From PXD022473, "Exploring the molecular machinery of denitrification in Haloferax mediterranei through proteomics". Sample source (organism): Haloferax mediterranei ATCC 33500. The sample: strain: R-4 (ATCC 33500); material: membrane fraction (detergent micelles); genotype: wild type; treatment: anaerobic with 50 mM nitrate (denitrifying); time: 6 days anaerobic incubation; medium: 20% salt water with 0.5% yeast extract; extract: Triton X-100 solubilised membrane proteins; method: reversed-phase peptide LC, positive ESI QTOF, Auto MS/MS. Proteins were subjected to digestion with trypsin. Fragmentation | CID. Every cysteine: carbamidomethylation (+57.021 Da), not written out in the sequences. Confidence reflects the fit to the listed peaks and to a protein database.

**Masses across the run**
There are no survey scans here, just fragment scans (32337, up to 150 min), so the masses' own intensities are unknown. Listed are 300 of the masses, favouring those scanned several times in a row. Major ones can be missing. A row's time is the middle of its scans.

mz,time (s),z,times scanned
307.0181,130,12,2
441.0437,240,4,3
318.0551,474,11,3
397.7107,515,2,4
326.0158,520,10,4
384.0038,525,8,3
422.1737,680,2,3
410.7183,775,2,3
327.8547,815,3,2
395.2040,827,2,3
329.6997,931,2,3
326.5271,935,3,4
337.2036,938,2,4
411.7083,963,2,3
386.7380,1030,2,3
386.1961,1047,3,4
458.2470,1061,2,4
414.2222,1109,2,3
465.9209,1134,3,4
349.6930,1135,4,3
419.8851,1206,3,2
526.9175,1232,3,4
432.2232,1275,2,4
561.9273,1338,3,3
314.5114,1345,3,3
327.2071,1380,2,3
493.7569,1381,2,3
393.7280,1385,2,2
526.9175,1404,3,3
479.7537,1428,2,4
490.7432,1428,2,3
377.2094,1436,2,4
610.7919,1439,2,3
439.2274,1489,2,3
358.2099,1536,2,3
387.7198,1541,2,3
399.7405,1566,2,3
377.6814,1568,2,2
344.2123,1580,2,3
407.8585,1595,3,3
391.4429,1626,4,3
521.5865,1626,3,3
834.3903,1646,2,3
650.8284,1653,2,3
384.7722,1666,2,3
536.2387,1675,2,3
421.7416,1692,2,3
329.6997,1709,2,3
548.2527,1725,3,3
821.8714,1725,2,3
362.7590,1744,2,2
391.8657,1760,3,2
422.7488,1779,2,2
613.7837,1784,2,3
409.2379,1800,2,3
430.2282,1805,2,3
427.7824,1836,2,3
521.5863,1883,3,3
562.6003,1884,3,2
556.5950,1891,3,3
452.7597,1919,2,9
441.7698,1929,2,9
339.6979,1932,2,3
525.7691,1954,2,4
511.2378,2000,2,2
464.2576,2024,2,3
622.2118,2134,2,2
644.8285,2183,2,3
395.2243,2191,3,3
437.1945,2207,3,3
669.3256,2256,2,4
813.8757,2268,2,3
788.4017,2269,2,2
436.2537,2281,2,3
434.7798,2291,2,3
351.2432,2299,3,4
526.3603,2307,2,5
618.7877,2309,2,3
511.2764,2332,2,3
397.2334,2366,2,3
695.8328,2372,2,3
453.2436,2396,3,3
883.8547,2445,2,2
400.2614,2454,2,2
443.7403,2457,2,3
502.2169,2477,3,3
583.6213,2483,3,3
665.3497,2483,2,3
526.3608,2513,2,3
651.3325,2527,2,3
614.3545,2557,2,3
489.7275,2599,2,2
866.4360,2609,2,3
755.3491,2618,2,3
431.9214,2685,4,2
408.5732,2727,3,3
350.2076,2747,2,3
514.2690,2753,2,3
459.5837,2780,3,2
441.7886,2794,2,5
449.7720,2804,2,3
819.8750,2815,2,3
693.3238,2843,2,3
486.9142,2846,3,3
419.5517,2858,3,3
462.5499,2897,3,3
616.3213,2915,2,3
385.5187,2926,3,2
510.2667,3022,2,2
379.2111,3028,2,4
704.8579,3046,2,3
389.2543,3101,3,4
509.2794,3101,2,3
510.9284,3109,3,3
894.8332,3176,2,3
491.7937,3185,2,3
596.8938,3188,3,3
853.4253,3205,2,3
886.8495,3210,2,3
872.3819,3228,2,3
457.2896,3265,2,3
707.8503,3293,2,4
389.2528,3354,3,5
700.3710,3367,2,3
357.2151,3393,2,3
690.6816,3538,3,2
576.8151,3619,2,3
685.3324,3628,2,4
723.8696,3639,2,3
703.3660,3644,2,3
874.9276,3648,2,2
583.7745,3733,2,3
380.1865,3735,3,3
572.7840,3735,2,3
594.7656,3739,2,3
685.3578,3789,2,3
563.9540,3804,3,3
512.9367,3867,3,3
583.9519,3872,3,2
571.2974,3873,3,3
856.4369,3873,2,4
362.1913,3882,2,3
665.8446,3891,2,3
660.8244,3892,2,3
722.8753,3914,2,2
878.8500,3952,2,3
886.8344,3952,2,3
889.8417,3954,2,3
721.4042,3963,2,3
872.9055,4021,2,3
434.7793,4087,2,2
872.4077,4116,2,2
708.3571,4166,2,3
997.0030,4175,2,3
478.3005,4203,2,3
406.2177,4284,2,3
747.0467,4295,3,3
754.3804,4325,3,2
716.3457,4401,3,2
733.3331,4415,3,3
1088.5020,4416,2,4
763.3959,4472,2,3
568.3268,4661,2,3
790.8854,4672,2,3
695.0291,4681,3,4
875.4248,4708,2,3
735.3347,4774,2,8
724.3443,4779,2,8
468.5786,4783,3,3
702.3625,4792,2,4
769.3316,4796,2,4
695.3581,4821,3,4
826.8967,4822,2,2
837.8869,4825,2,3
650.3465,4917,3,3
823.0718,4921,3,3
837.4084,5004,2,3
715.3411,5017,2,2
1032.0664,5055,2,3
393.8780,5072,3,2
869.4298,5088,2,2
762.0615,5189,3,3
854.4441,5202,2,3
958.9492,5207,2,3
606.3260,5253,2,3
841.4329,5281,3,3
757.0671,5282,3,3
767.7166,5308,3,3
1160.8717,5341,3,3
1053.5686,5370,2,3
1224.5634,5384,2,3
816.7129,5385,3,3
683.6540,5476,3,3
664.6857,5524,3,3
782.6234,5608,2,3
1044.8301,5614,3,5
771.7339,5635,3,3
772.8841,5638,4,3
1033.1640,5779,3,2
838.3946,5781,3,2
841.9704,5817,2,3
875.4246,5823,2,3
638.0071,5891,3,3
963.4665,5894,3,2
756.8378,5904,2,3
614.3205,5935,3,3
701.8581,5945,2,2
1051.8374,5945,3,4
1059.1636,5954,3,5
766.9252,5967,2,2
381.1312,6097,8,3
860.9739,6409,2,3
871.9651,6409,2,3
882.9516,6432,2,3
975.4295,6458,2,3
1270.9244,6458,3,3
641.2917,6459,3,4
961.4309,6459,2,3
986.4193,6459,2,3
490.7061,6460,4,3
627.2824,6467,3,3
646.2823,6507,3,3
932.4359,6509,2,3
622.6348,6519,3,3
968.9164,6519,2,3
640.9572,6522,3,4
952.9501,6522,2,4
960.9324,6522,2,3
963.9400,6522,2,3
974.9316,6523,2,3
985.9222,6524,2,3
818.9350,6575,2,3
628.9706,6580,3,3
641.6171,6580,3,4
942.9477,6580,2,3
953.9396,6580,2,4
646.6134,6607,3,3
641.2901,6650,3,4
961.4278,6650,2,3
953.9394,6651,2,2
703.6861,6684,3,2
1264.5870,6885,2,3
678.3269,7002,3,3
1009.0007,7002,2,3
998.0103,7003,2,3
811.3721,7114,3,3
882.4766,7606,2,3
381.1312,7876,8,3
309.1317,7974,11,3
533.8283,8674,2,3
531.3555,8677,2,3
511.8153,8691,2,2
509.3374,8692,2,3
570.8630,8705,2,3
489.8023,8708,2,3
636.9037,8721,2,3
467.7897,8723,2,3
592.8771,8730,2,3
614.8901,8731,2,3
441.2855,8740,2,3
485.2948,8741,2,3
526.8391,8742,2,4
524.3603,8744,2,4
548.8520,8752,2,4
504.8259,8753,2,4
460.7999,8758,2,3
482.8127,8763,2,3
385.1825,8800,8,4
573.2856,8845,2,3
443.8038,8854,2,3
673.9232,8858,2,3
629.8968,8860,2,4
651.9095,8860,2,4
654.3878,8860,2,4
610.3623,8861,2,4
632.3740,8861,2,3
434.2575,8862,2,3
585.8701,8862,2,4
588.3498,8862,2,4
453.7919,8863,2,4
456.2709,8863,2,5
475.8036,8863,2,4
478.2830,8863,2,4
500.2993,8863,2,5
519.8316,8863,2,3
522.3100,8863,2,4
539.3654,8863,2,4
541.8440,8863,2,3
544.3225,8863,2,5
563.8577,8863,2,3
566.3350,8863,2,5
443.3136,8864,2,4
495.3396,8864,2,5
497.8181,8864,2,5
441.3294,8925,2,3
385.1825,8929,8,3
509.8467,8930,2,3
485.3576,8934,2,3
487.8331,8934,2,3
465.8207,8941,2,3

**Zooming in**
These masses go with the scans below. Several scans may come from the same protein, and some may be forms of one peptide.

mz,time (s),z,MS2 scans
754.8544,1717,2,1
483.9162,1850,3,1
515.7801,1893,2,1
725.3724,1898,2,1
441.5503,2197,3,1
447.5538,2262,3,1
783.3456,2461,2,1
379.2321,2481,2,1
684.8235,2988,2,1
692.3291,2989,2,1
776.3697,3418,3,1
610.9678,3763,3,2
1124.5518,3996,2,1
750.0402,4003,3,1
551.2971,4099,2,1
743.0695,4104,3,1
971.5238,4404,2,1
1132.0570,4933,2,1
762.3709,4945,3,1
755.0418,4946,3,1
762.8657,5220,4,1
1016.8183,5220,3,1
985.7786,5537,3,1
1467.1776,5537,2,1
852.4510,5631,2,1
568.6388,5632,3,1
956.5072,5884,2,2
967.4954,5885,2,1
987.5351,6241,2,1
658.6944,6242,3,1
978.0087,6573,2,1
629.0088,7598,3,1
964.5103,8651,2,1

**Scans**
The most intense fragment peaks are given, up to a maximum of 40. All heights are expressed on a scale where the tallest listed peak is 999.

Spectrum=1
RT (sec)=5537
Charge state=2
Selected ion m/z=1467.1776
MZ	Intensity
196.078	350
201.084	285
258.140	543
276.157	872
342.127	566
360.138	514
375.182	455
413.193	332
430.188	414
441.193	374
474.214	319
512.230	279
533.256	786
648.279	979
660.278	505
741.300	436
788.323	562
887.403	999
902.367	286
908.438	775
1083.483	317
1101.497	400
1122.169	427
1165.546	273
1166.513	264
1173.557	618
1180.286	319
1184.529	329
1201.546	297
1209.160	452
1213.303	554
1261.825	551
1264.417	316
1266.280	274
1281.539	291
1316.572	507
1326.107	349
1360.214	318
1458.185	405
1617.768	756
Fragment annotation:
201.084,internal AE
276.157,y2
342.127,b3-18
360.138,b3
430.188,internal NVTD
533.256,y4
648.279,y5
788.323,b7
887.403,b8
908.438,y7
1083.483,b10-17
1173.557,y20^2
1184.529,b11-17
1201.546,b11
1316.572,b12
1458.185,precursor-18^2
1617.768,y13
Putative peptide: ETEIDAEVNVTDPDQLQQFLDQEEK
Chance of being right: 90%
From: Thermosome, alpha subunit (thsA, I3R0X3)

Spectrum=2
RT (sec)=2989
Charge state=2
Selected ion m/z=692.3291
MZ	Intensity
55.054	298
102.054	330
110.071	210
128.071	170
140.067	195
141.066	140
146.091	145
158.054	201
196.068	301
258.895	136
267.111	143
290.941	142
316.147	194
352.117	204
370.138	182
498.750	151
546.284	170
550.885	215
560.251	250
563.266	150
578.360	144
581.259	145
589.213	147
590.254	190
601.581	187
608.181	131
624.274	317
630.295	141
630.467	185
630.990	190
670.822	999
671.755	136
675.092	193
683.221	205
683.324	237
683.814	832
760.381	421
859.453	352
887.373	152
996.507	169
Fragment annotation:
102.054,Imm-E
110.071,Imm-H
158.054,b2
370.138,b4-18
498.750,y8^2
546.284,y4
624.274,b6
683.324,precursor-18^2
683.814,precursor-17^2
760.381,y6
859.453,y7
996.507,y8
Putative peptide: (+43.01)-GGTEHVVDELER
Chance of being right: 35%
From: Thermosome, alpha subunit (thsA, I3R0X3), if the peptide is right

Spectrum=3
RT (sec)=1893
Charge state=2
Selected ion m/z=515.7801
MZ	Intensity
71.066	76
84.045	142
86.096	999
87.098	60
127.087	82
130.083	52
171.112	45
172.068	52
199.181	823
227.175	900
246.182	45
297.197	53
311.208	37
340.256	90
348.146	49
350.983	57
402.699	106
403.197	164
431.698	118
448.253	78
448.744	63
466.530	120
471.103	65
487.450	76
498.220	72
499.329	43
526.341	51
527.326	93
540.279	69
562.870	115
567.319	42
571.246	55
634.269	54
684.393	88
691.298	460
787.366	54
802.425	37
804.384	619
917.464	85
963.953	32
Fragment annotation:
84.045,Imm-E-18
86.096,Imm-L/I
87.098,Imm-L/I M+1
171.112,internal LG
199.181,a2
227.175,b2
340.256,b3
402.699,y7^2
634.269,y5
691.298,y6
787.366,y7-17
804.384,y7
917.464,y8
Putative peptide: IILGEDSQR
Chance of being right: 95%
From: Thermosome, alpha subunit (thsA, I3R0X3)

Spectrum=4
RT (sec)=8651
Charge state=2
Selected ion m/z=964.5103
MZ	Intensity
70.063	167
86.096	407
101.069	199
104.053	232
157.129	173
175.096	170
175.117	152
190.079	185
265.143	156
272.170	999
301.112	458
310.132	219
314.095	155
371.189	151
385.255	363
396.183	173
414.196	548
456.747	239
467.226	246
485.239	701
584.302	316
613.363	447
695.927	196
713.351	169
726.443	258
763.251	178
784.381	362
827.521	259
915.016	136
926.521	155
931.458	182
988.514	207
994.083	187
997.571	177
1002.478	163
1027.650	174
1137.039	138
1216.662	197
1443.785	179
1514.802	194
Fragment annotation:
70.063,Imm-P
86.096,Imm-L/I
175.117,y1
272.170,y2
301.112,b2
371.189,internal AVEA
385.255,y3
396.183,b3-18
414.196,b3
467.226,b4-18
485.239,b4
584.302,b5
613.363,y5
713.351,b6
726.443,y6
784.381,b7
926.521,y8
931.458,b8
997.571,y9
1002.478,b9
1443.785,y13
1514.802,y14
Putative peptide: (+43.01)-EQLAVEAFAEALDIIPR
Chance of being right: 90%
From: Thermosome, alpha subunit (thsA, I3R0X3)

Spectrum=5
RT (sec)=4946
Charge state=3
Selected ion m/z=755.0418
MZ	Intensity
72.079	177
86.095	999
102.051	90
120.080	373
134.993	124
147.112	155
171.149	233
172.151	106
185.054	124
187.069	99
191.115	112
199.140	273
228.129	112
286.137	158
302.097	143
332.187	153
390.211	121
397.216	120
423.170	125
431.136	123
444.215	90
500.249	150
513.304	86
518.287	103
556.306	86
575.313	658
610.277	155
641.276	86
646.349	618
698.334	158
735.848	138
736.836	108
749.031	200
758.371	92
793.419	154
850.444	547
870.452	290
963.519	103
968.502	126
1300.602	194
Fragment annotation:
72.079,Imm-V
86.095,Imm-L/I
120.080,Imm-F
147.112,y1
171.149,a2
187.069,internal AD
286.137,internal DLG
302.097,internal ADD
332.187,y3
397.216,y8^2
431.136,internal EADD
513.304,b5
518.287,y5
575.313,y6
646.349,y7
749.031,precursor-18^3
793.419,y8
850.444,y9
870.452,b8
963.519,y10
1300.602,b12
Putative peptide: VVSNLEDIEADDLGFAGSVGQK
Chance of being right: 90%
From: Thermosome, alpha subunit (thsA, I3R0X3)

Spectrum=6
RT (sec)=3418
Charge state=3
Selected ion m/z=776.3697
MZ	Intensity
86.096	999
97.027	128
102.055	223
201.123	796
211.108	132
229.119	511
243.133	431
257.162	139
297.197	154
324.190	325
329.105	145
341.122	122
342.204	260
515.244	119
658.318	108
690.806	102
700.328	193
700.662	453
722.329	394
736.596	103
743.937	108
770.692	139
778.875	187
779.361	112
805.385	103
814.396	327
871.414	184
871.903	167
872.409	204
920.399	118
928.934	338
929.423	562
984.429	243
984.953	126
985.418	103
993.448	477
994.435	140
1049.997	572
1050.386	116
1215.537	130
Fragment annotation:
86.096,Imm-L/I
102.055,a1
201.123,a2
211.108,b2-18
229.119,b2
243.133,internal LE
257.162,y2-18
324.190,b3-18
342.204,b3
700.328,b6
722.329,y12^2
770.692,precursor-17^3
778.875,y13^2
805.385,y14-18^2
814.396,y14^2
871.414,y15^2
920.399,y16-17^2
928.934,y16^2
984.429,y17-18^2
984.953,y17-17^2
993.448,y17^2
1049.997,y18^2
1215.537,y10
Putative peptide: EVLEDNAIEVTEDDHETLQK
Chance of being right: 90%
From: Thermosome, alpha subunit (thsA, I3R0X3)

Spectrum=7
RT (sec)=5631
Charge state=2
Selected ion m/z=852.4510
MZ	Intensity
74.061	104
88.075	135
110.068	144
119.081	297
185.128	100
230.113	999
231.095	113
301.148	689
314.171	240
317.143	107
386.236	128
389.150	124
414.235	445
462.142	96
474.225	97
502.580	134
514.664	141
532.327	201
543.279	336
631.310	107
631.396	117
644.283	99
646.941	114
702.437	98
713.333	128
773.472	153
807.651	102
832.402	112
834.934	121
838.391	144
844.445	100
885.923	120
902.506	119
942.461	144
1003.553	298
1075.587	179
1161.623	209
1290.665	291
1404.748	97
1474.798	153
Fragment annotation:
74.061,a1
185.128,internal AI
230.113,b2
301.148,b3
314.171,internal AIE
414.235,b4
532.327,y4
543.279,b5
631.396,y5
702.437,y6
773.472,y7
902.506,y8
1003.553,y9
1161.623,y11
1290.665,y12
1474.798,y14
Putative peptide: TQAIESATEAAVMILR
Chance of being right: 99%
From: Thermosome, alpha subunit (thsA, I3R0X3)

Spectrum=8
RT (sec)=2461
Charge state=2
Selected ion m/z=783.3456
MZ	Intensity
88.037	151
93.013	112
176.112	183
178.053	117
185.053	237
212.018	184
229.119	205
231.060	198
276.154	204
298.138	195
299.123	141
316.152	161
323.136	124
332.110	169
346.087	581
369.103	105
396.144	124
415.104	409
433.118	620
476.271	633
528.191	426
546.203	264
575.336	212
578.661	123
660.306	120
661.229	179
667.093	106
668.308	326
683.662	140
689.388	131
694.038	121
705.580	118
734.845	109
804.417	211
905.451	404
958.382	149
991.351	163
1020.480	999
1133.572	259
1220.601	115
Fragment annotation:
229.119,internal ID
231.060,b2
276.154,y2
298.138,internal DSI-18
316.152,internal DSI
332.110,internal DTD
346.087,b3
415.104,b4-18
433.118,b4
476.271,y4
528.191,b5-18
546.203,b5
575.336,y5
661.229,b6
668.308,y12^2
689.388,y6
804.417,y7
905.451,y8
991.351,b9
1020.480,y9
1133.572,y10
1220.601,y11
Putative peptide: DDDSIDTDNVSIEK
Chance of being right: 99%
From: Thermosome, alpha subunit (thsA, I3R0X3)

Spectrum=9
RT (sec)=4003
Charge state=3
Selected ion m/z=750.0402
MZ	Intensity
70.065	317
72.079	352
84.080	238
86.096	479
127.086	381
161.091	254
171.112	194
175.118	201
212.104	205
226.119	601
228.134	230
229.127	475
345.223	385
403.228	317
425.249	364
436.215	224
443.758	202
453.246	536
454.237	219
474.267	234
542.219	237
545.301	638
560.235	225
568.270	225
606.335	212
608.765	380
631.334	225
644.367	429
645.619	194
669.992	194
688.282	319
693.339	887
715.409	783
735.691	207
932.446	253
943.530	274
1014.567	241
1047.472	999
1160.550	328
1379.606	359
Fragment annotation:
72.079,Imm-V
86.096,Imm-L/I
161.091,a2
171.112,internal AV
175.118,y1
228.134,internal NI
229.127,internal GK(+43.01)
345.223,y3
443.758,y8^2
474.267,y4
542.219,b6-18
545.301,y5
560.235,b6
606.335,y12-17^2
644.367,y6
688.282,b7
715.409,y7
943.530,y9
1014.567,y10
Putative peptide: TSGQDAQSMNITAGK(+43.01)AVAEAVR
Chance of being right: 90%
From: Thermosome, alpha subunit (thsA, I3R0X3)

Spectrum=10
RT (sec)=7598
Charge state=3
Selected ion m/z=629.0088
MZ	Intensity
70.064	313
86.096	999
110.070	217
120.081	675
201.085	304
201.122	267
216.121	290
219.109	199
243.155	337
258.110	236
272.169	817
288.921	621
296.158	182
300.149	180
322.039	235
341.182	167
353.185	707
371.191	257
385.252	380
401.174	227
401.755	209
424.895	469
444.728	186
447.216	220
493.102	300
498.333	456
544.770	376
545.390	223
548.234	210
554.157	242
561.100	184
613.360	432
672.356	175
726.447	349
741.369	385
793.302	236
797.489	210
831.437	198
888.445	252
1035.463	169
Compared with scan 4, the neutral mass is about 43.00 Da lighter. The peaks in common include scan 4's y2, y3, y5 and y6. Shifted by that mass: that scan's b2 to 258.110, b3 to 371.191, b7 to 741.369, b8 to 888.445.
Fragment annotation:
70.064,Imm-P
86.096,Imm-L/I
120.081,Imm-F
201.085,internal EA
219.109,internal AF
258.110,b2
272.169,y2
353.185,b3-18
371.191,b3
385.252,y3
498.333,y4
613.360,y5
726.447,y6
741.369,b7
797.489,y7
888.445,b8
Putative peptide: EQLAVEAFAEALDIIPR
Chance of being right: 99%
From: Thermosome, alpha subunit (thsA, I3R0X3)

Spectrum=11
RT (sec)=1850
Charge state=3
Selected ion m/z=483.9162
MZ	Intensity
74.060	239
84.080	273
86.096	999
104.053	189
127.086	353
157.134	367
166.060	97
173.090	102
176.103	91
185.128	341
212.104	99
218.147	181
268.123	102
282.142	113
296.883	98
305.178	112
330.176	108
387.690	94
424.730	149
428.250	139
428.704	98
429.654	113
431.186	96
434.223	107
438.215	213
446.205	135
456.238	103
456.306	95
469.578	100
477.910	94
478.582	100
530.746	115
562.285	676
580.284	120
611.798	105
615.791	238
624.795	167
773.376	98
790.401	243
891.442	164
Fragment annotation:
74.060,y1^2
84.080,Imm-K-17
86.096,Imm-L/I
104.053,Imm-M
157.134,a2
173.090,internal AT
185.128,b2
218.147,y2
305.178,y3
330.176,internal TGK(+43.01)
428.250,b5
434.223,y4
477.910,precursor-18^3
562.285,y6
624.795,y13-17^2
773.376,y8-17
790.401,y8
891.442,y9
Putative peptide: IAATAMTGK(+43.01)GAESAK
Chance of being right: 90%
From: Thermosome, alpha subunit (thsA, I3R0X3)

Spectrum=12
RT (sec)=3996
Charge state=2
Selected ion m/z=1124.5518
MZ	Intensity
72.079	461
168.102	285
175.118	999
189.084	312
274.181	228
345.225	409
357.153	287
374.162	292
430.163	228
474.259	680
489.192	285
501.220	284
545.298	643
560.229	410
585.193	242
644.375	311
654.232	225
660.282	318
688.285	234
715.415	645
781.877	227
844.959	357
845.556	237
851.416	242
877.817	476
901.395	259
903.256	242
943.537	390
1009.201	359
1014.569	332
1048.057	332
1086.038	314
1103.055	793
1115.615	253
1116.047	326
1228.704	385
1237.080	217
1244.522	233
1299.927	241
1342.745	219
The same neutral mass as scan 9, in a different charge state and at about the same time. Recurring here: that scan's y1, y3, y4, y5, y6, y7, y9 and y10.
Fragment annotation:
72.079,Imm-V
175.118,y1
189.084,b2
345.225,y3
374.162,b4
474.259,y4
489.192,b5
545.298,y5
560.229,b6
644.375,y6
688.285,b7
715.415,y7
943.537,y9
1014.569,y10
1115.615,y11
1116.047,precursor-17^2
1228.704,y12
1342.745,y13
Putative peptide: TSGQDAQSMNITAGK(+43.01)AVAEAVR
Chance of being right: 90%
From: Thermosome, alpha subunit (thsA, I3R0X3)

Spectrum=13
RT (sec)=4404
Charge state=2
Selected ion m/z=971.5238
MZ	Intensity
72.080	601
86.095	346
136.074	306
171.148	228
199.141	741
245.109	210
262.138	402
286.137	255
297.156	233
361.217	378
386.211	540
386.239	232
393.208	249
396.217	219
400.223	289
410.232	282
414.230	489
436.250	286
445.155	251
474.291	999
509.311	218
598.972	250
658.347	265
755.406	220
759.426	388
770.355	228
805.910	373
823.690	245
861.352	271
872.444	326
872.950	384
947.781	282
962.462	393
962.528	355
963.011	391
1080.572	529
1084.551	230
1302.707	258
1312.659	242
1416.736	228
Fragment annotation:
72.080,Imm-V
86.095,Imm-L/I
171.148,a2
199.141,b2
245.109,y2-17
262.138,y2
286.137,internal VEG
396.217,b5-18
414.230,b5
474.291,y4
509.311,b6-18
755.406,b8
759.426,y7
872.444,y17^2
872.950,y17^2 M+1
962.528,precursor-18^2
963.011,precursor-17^2
1084.551,b11
1312.659,b13
Putative peptide: VVGGTINNSELVEGVIVDK
Chance of being right: 90%
From: Thermosome, alpha subunit (thsA, I3R0X3)

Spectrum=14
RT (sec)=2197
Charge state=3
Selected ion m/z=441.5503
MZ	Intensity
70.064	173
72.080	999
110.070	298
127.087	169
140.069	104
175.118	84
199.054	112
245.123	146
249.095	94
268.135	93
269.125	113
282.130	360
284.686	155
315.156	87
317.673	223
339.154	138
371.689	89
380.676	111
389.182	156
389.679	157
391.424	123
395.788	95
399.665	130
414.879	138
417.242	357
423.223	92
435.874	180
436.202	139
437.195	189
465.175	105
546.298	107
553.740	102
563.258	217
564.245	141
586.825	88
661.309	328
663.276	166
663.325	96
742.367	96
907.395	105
Fragment annotation: no assignments
Putative peptide: not identified

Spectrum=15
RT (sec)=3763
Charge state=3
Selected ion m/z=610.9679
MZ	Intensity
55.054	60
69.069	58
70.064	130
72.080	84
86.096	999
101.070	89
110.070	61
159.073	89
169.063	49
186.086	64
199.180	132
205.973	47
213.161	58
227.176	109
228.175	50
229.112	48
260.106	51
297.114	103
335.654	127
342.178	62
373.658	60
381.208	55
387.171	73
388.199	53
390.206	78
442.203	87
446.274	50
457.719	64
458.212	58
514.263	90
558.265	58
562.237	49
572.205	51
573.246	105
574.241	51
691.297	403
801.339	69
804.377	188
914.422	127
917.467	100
Relative to scan 3, the neutral mass is about 800.34 Da heavier. Shared peaks include scan 3's y6, y7 and y8.
Fragment annotation:
70.064,Imm-P
86.096,Imm-L/I
101.070,Imm-Q
186.086,internal QG
199.180,internal II-28
227.176,internal II
260.106,b2
390.206,y3
442.203,internal QQGQ
573.246,b5
691.297,y6
801.339,b7
804.377,y7
914.422,b8
917.467,y8
Putative peptide: MQQGQPMIILGEDSQR
Chance of being right: 90%
From: Thermosome, alpha subunit (thsA, I3R0X3)

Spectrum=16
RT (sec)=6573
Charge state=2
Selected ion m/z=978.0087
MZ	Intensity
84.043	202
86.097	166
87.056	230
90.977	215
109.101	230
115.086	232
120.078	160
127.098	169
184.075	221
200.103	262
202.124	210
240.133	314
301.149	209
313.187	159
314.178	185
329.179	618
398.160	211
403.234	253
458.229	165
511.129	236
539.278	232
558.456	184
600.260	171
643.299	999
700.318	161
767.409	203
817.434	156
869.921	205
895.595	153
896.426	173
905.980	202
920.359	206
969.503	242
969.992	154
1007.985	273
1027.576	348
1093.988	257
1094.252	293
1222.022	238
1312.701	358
Fragment annotation:
84.043,Imm-E-18
86.097,Imm-L/I
87.056,Imm-N
240.133,b2-18
329.179,b3
403.234,y3
458.229,b4
643.299,b6
700.318,b7
817.434,y7
905.980,y17^2
969.503,precursor-17^2
1027.576,y9
1312.701,y12
Putative peptide: (+43.01)-TLAENAGLDPIDSLVDLR
Chance of being right: 40%
From: Thermosome, alpha subunit (thsA, I3R0X3), if the peptide is right

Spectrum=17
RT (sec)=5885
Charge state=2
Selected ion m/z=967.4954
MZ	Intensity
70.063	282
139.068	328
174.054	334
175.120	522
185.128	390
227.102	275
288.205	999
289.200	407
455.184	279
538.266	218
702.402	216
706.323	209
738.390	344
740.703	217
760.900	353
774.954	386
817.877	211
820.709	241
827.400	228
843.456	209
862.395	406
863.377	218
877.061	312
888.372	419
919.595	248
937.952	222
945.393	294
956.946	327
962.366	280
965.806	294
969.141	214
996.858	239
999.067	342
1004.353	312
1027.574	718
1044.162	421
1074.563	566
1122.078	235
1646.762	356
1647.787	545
Fragment annotation:
70.063,Imm-P
175.120,y1
288.205,y2
702.402,y6
1027.574,y9
1646.762,b16
Putative peptide: TLAENAGLDPIDSLVDLR and a sodium ion in place of a proton (+21.982 Da), position not fixed by the fragments
Chance of being right: 30%
From: Thermosome, alpha subunit (thsA, I3R0X3), if the peptide is right

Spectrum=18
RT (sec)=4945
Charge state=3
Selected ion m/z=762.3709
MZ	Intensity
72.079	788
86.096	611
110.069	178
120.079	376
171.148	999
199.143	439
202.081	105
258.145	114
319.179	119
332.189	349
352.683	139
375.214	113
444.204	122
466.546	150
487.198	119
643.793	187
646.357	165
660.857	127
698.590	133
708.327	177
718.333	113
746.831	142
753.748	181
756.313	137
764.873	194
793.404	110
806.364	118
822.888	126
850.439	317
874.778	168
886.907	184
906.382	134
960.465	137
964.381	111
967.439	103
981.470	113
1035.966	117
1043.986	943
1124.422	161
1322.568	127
Fragment annotation:
72.079,Imm-V
86.096,Imm-L/I
120.079,Imm-F
171.148,a2
199.143,b2
202.081,internal SN
258.145,y2-17
332.189,y3
643.793,y13^2
646.357,y7
708.327,y14^2
764.873,y15^2
850.439,y9
886.907,y17^2
981.470,b9-18
1043.986,y20^2
1322.568,b12
Putative peptide: VVSNLEDIEADDLGFAGSVGQK + a sodium ion in place of a proton (+21.982 Da) (site open)
Chance of being right: 40%
From: Thermosome, alpha subunit (thsA, I3R0X3), if the peptide is right

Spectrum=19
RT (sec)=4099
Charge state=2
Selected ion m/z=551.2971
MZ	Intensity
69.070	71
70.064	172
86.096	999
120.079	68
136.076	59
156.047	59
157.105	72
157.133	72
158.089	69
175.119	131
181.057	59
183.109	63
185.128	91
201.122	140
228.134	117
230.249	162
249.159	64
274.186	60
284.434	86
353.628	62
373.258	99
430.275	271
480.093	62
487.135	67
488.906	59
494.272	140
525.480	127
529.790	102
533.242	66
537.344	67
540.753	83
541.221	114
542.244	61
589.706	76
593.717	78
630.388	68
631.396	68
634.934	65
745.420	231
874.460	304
Fragment annotation:
86.096,Imm-L/I
175.119,y1
201.122,internal SL
228.134,b2
274.186,y2
373.258,y3
430.275,y4
494.272,y9^2
541.221,b5-18
630.388,y6
745.420,y7
874.460,y8
Putative peptide: (+43.01)-AIEDSLGVVR
Chance of being right: 85%
From: Thermosome, alpha subunit (thsA, I3R0X3)

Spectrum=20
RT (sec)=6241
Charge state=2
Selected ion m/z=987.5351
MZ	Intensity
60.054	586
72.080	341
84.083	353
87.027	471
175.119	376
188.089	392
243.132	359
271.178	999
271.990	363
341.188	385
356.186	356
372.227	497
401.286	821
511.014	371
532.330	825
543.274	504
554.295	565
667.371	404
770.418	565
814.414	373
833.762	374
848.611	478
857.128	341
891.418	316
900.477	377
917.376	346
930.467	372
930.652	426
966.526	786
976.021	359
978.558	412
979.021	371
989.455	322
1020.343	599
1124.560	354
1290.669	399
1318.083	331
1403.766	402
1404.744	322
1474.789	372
Relative to scan 7, this peptide measures about 270.17 Da heavier. The peaks in common include that scan's y4, y12 and y14.
Fragment annotation:
72.080,Imm-V
175.119,y1
271.178,b2
372.227,b3
401.286,y3
532.330,y4
554.295,b5-17
667.371,b6-17
900.477,b8
979.021,precursor-17^2
1290.669,y12
1403.766,y13
1474.789,y14
Putative peptide: VK(+43.01)TQAIESATEAAVMILR
Chance of being right: 80%
Next best: (+43.01)-VKTQAIESATEAAVMILR (confidence 5%)
From: Thermosome, alpha subunit (thsA, I3R0X3)

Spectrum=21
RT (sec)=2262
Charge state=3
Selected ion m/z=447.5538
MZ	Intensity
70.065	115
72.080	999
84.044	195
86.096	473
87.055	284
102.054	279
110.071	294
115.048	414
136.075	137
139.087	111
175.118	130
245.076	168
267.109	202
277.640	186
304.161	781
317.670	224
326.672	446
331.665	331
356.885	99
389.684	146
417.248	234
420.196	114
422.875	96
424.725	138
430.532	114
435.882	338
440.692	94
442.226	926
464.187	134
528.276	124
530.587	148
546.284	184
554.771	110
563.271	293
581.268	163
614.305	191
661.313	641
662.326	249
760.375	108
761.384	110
Fragment annotation:
72.080,Imm-V
84.044,Imm-E-18
86.096,Imm-L/I
87.055,a2
102.054,Imm-E
110.071,Imm-H
115.048,b2
175.118,y1
245.076,internal DE
267.109,internal EH
304.161,y2
331.665,b7-18^2
417.248,y3
464.187,b5-18
528.276,y4-18
546.284,y4
554.771,y9-17^2
563.271,y9^2
581.268,b6
661.313,y5
662.326,b7-18
760.375,y6
Putative peptide: GGTEHVVDELER
Chance of being right: 99%
From: Thermosome, alpha subunit (thsA, I3R0X3)

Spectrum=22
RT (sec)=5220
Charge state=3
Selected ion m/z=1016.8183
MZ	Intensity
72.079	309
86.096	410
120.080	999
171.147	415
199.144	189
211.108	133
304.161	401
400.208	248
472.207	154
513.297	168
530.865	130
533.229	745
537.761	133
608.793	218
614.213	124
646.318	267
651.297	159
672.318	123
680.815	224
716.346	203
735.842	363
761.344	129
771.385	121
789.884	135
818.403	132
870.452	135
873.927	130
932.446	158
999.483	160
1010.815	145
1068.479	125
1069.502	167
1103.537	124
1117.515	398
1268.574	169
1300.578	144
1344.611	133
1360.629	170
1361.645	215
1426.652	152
Compared with scan 5, the neutral mass is about 785.33 Da heavier. Recurring here: scan 5's b5, b8 and b12. Shifted by that mass, divided by the ion's charge: that scan's y1 to 932.446 (y8 here), y3 to 1117.515 (y10 here), y6 to 1360.629 (y13 here), y8^2 to 789.884 (y15^2 here).
Fragment annotation:
72.079,Imm-V
86.096,Imm-L/I
120.080,Imm-F
171.147,a2
199.144,b2
304.161,y2
513.297,b5
533.229,y5
608.793,y11^2
646.318,y6
672.318,y13-17^2
680.815,y13^2
716.346,y14^2
761.344,y7
789.884,y15^2
818.403,y16^2
870.452,b8
932.446,y8
999.483,b9
1010.815,precursor-18^3
1117.515,y10
1268.574,y24^2
1300.578,b12
1360.629,y13
1361.645,y13 M+1
Putative peptide: VVSNLEDIEADDLGFAGSVGQK(+43.01)DIGGDER
Chance of being right: 70%
From: Thermosome, alpha subunit (thsA, I3R0X3), if the peptide is right

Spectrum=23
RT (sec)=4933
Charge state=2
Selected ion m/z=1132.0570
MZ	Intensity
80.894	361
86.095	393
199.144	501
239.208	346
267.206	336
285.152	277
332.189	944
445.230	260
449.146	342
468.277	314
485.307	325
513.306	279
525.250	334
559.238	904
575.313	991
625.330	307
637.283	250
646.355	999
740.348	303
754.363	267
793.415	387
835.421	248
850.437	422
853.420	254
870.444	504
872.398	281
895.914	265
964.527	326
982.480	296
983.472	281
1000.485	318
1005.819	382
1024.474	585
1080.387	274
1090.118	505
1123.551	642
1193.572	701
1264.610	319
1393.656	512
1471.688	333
Same neutral mass as scan 5, in a different charge state and at about the same time. The peaks in common include scan 5's b5, b8, y3, y6, y7, y8 and y9.
Fragment annotation:
86.095,Imm-L/I
199.144,b2
285.152,internal VGQ
332.189,y3
485.307,a5
513.306,b5
575.313,y6
625.330,b6-17
646.355,y7
740.348,b7-17
793.415,y8
850.437,y9
853.420,b8-17
870.444,b8
982.480,b9-17
1024.474,y20-17^2
1123.551,precursor-17^2
1193.572,y12
1264.610,y13
1393.656,y14
Putative peptide: VVSNLEDIEADDLGFAGSVGQK
Chance of being right: 90%
From: Thermosome, alpha subunit (thsA, I3R0X3)

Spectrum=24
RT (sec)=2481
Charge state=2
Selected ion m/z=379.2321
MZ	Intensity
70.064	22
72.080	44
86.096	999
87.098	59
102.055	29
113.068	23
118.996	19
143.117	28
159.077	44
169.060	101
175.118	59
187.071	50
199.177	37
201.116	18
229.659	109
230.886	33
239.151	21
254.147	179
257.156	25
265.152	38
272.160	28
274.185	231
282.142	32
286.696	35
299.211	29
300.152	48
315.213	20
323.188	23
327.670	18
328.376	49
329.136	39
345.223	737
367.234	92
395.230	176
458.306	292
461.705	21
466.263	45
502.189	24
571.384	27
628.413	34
Fragment annotation:
72.080,Imm-V
86.096,Imm-L/I
87.098,Imm-L/I M+1
102.055,a1
159.077,a2
169.060,b2-18
175.118,y1
187.071,b2
229.659,y4^2
257.156,y2-17
272.160,a3
274.185,y2
282.142,b3-18
300.152,b3
345.223,y3
395.230,b4-18
458.306,y4
466.263,b5-18
571.384,y5
628.413,y6
Putative peptide: EGILAVR
Chance of being right: 99%
From: Thermosome, alpha subunit (thsA, I3R0X3)

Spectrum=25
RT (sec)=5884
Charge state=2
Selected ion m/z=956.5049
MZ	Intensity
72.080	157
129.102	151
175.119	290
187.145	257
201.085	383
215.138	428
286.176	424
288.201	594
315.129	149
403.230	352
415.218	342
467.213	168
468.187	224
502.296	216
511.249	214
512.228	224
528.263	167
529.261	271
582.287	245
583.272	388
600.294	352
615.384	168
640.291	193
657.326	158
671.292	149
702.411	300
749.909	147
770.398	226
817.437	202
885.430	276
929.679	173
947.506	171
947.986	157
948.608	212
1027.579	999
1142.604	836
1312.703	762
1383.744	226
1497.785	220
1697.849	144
Fragment annotation:
72.080,Imm-V
175.119,y1
187.145,a2
201.085,internal AE
215.138,b2
286.176,b3
288.201,y2
315.129,internal AEN
403.230,y3
415.218,b4
502.296,y4
511.249,b5-18
512.228,b5-17
529.261,b5
582.287,b6-18
583.272,b6-17
600.294,b6
615.384,y5
640.291,b7-17
657.326,b7
702.411,y6
770.398,b8
817.437,y7
885.430,b9
947.506,precursor-18^2
947.986,precursor-17^2
1027.579,y9
1142.604,y10
1312.703,y12
1383.744,y13
1497.785,y14
1697.849,y16
Putative peptide: TLAENAGLDPIDSLVDLR
Chance of being right: 99%
From: Thermosome, alpha subunit (thsA, I3R0X3)

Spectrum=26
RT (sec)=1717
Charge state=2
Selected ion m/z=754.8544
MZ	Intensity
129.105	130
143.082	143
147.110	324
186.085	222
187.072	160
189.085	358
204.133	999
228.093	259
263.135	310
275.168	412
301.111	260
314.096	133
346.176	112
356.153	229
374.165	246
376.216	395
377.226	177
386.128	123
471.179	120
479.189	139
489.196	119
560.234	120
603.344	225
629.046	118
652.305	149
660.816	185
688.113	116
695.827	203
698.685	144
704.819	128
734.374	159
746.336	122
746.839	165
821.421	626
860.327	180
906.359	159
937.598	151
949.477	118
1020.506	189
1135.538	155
Against scan 12, the neutral mass is about 739.39 Da lighter. Shared peaks include scan 12's b2, b4, b5 and b6. Moved by the same mass: scan 12's y10 to 275.168 (y3 here), y11 to 376.216 (y4 here), y13 to 603.344 (y6 here).
Fragment annotation:
186.085,internal GQ
187.072,internal DA
189.085,b2
204.133,y2
228.093,b3-18
275.168,y3
301.111,internal GQD
356.153,b4-18
374.165,b4
376.216,y4
471.179,b5-18
489.196,b5
560.234,b6
603.344,y6
652.305,y13-17^2
660.816,y13^2
695.827,y14-17^2
734.374,y7
746.336,precursor-17^2
746.839,precursor-17^2 M+1
821.421,y8
906.359,b9
949.477,y9
1020.506,y10
1135.538,y11
Putative peptide: TSGQDAQSMNITAGK
Chance of being right: 99%
From: Thermosome, alpha subunit (thsA, I3R0X3)

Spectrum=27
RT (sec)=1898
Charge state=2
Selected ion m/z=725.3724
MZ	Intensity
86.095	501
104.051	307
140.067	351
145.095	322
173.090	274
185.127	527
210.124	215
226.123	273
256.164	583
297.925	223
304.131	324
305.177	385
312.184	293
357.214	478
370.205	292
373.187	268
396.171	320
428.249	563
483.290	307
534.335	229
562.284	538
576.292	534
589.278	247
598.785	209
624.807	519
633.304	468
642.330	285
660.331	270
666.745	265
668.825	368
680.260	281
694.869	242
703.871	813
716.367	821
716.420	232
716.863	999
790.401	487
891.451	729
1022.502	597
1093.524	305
Same neutral mass as scan 11, in a different charge state. The peaks in common include scan 11's b2, b5, y3, y6, y8 and y9.
Fragment annotation:
86.095,Imm-L/I
104.051,Imm-M
145.095,internal AT-28
173.090,internal AT
185.127,b2
256.164,b3
304.131,internal TAM
305.177,y3
357.214,b4
428.249,b5
562.284,y6
589.278,y12-17^2
624.807,y13-17^2
633.304,y13^2
642.330,b7-18
660.331,b7
668.825,y14^2
716.367,precursor-18^2
716.863,precursor-17^2
790.401,y8
891.451,y9
1022.502,y10
1093.524,y11
Putative peptide: IAATAMTGK(+43.01)GAESAK
Chance of being right: 80%
From: Thermosome, alpha subunit (thsA, I3R0X3), if the peptide is right

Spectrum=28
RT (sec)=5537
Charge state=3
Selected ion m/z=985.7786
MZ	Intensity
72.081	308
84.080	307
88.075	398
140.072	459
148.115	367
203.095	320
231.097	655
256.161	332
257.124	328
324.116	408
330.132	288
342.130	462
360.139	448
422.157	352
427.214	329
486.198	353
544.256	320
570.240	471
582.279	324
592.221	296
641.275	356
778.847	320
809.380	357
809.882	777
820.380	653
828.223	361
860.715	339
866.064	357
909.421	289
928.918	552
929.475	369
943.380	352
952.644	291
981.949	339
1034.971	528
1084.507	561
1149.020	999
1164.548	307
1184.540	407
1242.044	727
Fragment annotation:
72.081,Imm-V
84.080,Imm-K-17
231.097,b2
257.124,internal QQ
342.130,b3-18
360.139,b3
570.240,b5-18
641.275,b6-18
820.380,y13^2
866.064,y22^3
1034.971,y17^2
1084.507,y18^2
1149.020,y19^2
1164.548,y9
1184.540,y20^2
Putative peptide: ETEIDAEVNVTDPDQLQQFLDQEEK with a sodium ion in place of a proton (+21.982 Da) (unlocalised)
Chance of being right: 40%
From: Thermosome, alpha subunit (thsA, I3R0X3), if the peptide is right

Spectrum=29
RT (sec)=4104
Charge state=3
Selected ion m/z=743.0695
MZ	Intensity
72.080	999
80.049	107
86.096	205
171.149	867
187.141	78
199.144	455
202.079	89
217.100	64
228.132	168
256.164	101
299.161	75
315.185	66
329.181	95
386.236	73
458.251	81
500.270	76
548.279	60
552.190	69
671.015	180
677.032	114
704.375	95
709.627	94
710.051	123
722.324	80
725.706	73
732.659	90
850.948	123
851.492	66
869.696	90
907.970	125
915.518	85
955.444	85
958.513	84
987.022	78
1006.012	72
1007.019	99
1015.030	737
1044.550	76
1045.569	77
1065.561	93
Fragment annotation:
72.080,Imm-V
86.096,Imm-L/I
171.149,a2
199.144,b2
228.132,internal IN
256.164,b3
329.181,internal TIN
850.948,y15^2
915.518,y8
1006.012,y19-18^2
1015.030,y19^2
1044.550,y9
Putative peptide: VVGGTINNSELVEGVIVDKER
Chance of being right: 90%
From: Thermosome, alpha subunit (thsA, I3R0X3)

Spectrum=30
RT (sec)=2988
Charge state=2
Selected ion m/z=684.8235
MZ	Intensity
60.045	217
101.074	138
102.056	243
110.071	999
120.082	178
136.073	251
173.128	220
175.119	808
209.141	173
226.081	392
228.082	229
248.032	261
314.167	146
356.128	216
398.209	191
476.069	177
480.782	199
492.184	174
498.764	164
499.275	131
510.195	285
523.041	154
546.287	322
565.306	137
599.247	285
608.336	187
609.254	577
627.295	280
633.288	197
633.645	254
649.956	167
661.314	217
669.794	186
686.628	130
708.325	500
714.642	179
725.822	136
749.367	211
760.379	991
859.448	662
Relative to scan 21, this peptide measures about 27.99 Da heavier. The peaks in common include that scan's y1, y4, y5 and y6. Moved by the same mass: that scan's b6 to 609.254.
Fragment annotation:
102.056,Imm-E
110.071,Imm-H
175.119,y1
226.081,b3-18
492.184,b5-18
498.764,y8^2
510.195,b5
546.287,y4
609.254,b6
661.314,y5
708.325,b7
760.379,y6
859.448,y7
Putative peptide: (+27.99)-GGTEHVVDELER
Chance of being right: 75%
Next best: GGT(+27.99)EHVVDELER (confidence 10%)
From: Thermosome, alpha subunit (thsA, I3R0X3)

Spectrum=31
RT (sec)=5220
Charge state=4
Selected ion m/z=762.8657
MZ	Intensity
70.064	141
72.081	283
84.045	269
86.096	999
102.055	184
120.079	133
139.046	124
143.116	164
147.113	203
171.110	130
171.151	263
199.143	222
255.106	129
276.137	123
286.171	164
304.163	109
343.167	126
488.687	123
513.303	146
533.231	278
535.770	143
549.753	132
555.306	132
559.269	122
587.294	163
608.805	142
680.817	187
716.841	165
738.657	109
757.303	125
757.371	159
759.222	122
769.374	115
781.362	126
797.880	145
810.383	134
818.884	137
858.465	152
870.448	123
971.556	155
Fragment annotation:
72.081,Imm-V
84.045,Imm-E-18
86.096,Imm-L/I
102.055,Imm-E
120.079,Imm-F
171.151,a2
199.143,b2
286.171,b3
304.163,y2
513.303,b5
533.231,y5
559.269,y10^2
608.805,y11^2
680.817,y13^2
757.371,b7
781.362,y15-17^2
870.448,b8
Putative peptide: VVSNLEDIEADDLGFAGSVGQK(+43.01)DIGGDER
Chance of being right: 30%
From: Thermosome, alpha subunit (thsA, I3R0X3), if the peptide is right

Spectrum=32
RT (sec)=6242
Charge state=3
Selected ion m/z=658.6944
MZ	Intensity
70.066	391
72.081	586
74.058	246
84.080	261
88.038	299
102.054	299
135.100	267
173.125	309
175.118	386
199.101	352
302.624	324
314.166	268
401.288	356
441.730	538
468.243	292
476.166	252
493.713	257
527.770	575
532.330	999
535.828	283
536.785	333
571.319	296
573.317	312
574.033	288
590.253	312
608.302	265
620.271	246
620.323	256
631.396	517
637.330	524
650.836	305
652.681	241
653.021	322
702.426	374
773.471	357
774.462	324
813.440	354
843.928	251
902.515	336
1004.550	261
Compared with scan 7, this peptide measures about 270.17 Da heavier. Recurring here: scan 7's y4, y5, y6, y7 and y8. Moved by the same mass: scan 7's b3 to 571.319 (b5 here), b5 to 813.440 (b7 here).
Fragment annotation:
72.081,Imm-V
84.080,Imm-K-17
102.054,Imm-E
175.118,y1
401.288,y3
441.730,b8-18^2
527.770,b10-18^2
532.330,y4
536.785,b10^2
571.319,b5
631.396,y5
637.330,y12-17^2
652.681,precursor-18^3
653.021,precursor-17^3
702.426,y6
773.471,y7
813.440,b7
843.928,b16^2
902.515,y8
Putative peptide: (+43.01)-VKTQAIESATEAAVMILR
Chance of being right: 60%
Next best: VK(+43.01)TQAIESATEAAVMILR (confidence 20%)
From: Thermosome, alpha subunit (thsA, I3R0X3), if the peptide is right

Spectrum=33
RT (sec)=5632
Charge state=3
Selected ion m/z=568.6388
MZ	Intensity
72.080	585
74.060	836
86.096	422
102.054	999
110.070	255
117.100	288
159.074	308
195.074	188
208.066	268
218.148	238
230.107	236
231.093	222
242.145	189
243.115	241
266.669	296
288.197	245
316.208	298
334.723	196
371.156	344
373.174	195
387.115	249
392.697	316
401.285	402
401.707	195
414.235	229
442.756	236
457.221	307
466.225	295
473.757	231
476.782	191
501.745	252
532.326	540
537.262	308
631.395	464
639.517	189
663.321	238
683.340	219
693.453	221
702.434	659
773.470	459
The same neutral mass as scan 7, in a different charge state and at about the same time. The peaks in common include scan 7's b4, y4, y5, y6 and y7.
Fragment annotation:
72.080,Imm-V
74.060,a1
86.096,Imm-L/I
102.054,Imm-E
159.074,internal SA
266.669,y4^2
288.197,y2
373.174,internal ATEA
401.285,y3
414.235,b4
442.756,y8-18^2
532.326,y4
631.395,y5
683.340,b7-18
702.434,y6
773.470,y7
Putative peptide: TQAIESATEAAVMILR
Chance of being right: 90%
From: Thermosome, alpha subunit (thsA, I3R0X3)

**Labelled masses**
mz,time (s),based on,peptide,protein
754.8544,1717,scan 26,TSGQDAQSMNITAGK,thsA
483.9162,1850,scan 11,IAATAMTGK(+43.01)GAESAK,thsA
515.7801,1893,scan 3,IILGEDSQR,thsA
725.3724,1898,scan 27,IAATAMTGK(+43.01)GAESAK (uncertain),"thsA, if the peptide is right"
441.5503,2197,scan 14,unknown,-
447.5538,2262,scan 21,GGTEHVVDELER,thsA
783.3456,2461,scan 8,DDDSIDTDNVSIEK,thsA
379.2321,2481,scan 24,EGILAVR,thsA
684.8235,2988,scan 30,(+27.99)-GGTEHVVDELER (site uncertain),thsA
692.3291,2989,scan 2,(+43.01)-GGTEHVVDELER (only a guess),"thsA, if the peptide is right"
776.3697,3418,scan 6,EVLEDNAIEVTEDDHETLQK,thsA
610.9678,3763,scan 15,MQQGQPMIILGEDSQR,thsA
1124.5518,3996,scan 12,TSGQDAQSMNITAGK(+43.01)AVAEAVR,thsA
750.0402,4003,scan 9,TSGQDAQSMNITAGK(+43.01)AVAEAVR,thsA
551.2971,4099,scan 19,(+43.01)-AIEDSLGVVR,thsA
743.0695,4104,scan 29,VVGGTINNSELVEGVIVDKER,thsA
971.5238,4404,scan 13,VVGGTINNSELVEGVIVDK,thsA
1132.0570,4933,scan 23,VVSNLEDIEADDLGFAGSVGQK,thsA
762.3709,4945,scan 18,"VVSNLEDIEADDLGFAGSVGQK, carrying a sodium ion in place of a proton (+21.982 Da) at an undetermined site (only a guess)","thsA, if the peptide is right"
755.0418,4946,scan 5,VVSNLEDIEADDLGFAGSVGQK,thsA
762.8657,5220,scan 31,VVSNLEDIEADDLGFAGSVGQK(+43.01)DIGGDER (only a guess),"thsA, if the peptide is right"
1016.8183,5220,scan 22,VVSNLEDIEADDLGFAGSVGQK(+43.01)DIGGDER (uncertain),"thsA, if the peptide is right"
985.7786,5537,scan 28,"ETEIDAEVNVTDPDQLQQFLDQEEK plus a sodium ion in place of a proton (+21.982 Da), site not determined (only a guess)","thsA, if the peptide is right"
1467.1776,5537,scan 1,ETEIDAEVNVTDPDQLQQFLDQEEK,thsA
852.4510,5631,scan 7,TQAIESATEAAVMILR,thsA
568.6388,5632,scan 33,TQAIESATEAAVMILR,thsA
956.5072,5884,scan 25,TLAENAGLDPIDSLVDLR,thsA
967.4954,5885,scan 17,"TLAENAGLDPIDSLVDLR, carrying a sodium ion in place of a proton (+21.982 Da) at an undetermined site (only a guess)","thsA, if the peptide is right"
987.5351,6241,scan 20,VK(+43.01)TQAIESATEAAVMILR (site uncertain),thsA
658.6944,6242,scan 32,(+43.01)-VKTQAIESATEAAVMILR (uncertain),"thsA, if the peptide is right"
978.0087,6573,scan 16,(+43.01)-TLAENAGLDPIDSLVDLR (only a guess),"thsA, if the peptide is right"
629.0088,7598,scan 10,EQLAVEAFAEALDIIPR,thsA
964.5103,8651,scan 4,(+43.01)-EQLAVEAFAEALDIIPR,thsA

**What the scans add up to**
- Scans 1, 3, 4, 5, 6, 7, 8, 9, 10, 11, 12, 13, 15, 19, 20, 21, 23, 24, 25, 26, 29, 30 and 33: 18 peptides of Thermosome, alpha subunit (thsA, I3R0X3). These scans cover residues 5-42, 139-173, 189-223, 248-272, 306-312, 330-351, 376-397, 431-465 and 498-515 of its 560 residues. Scans 2, 16, 17, 18, 22, 27, 28, 31 and 32 may belong here too.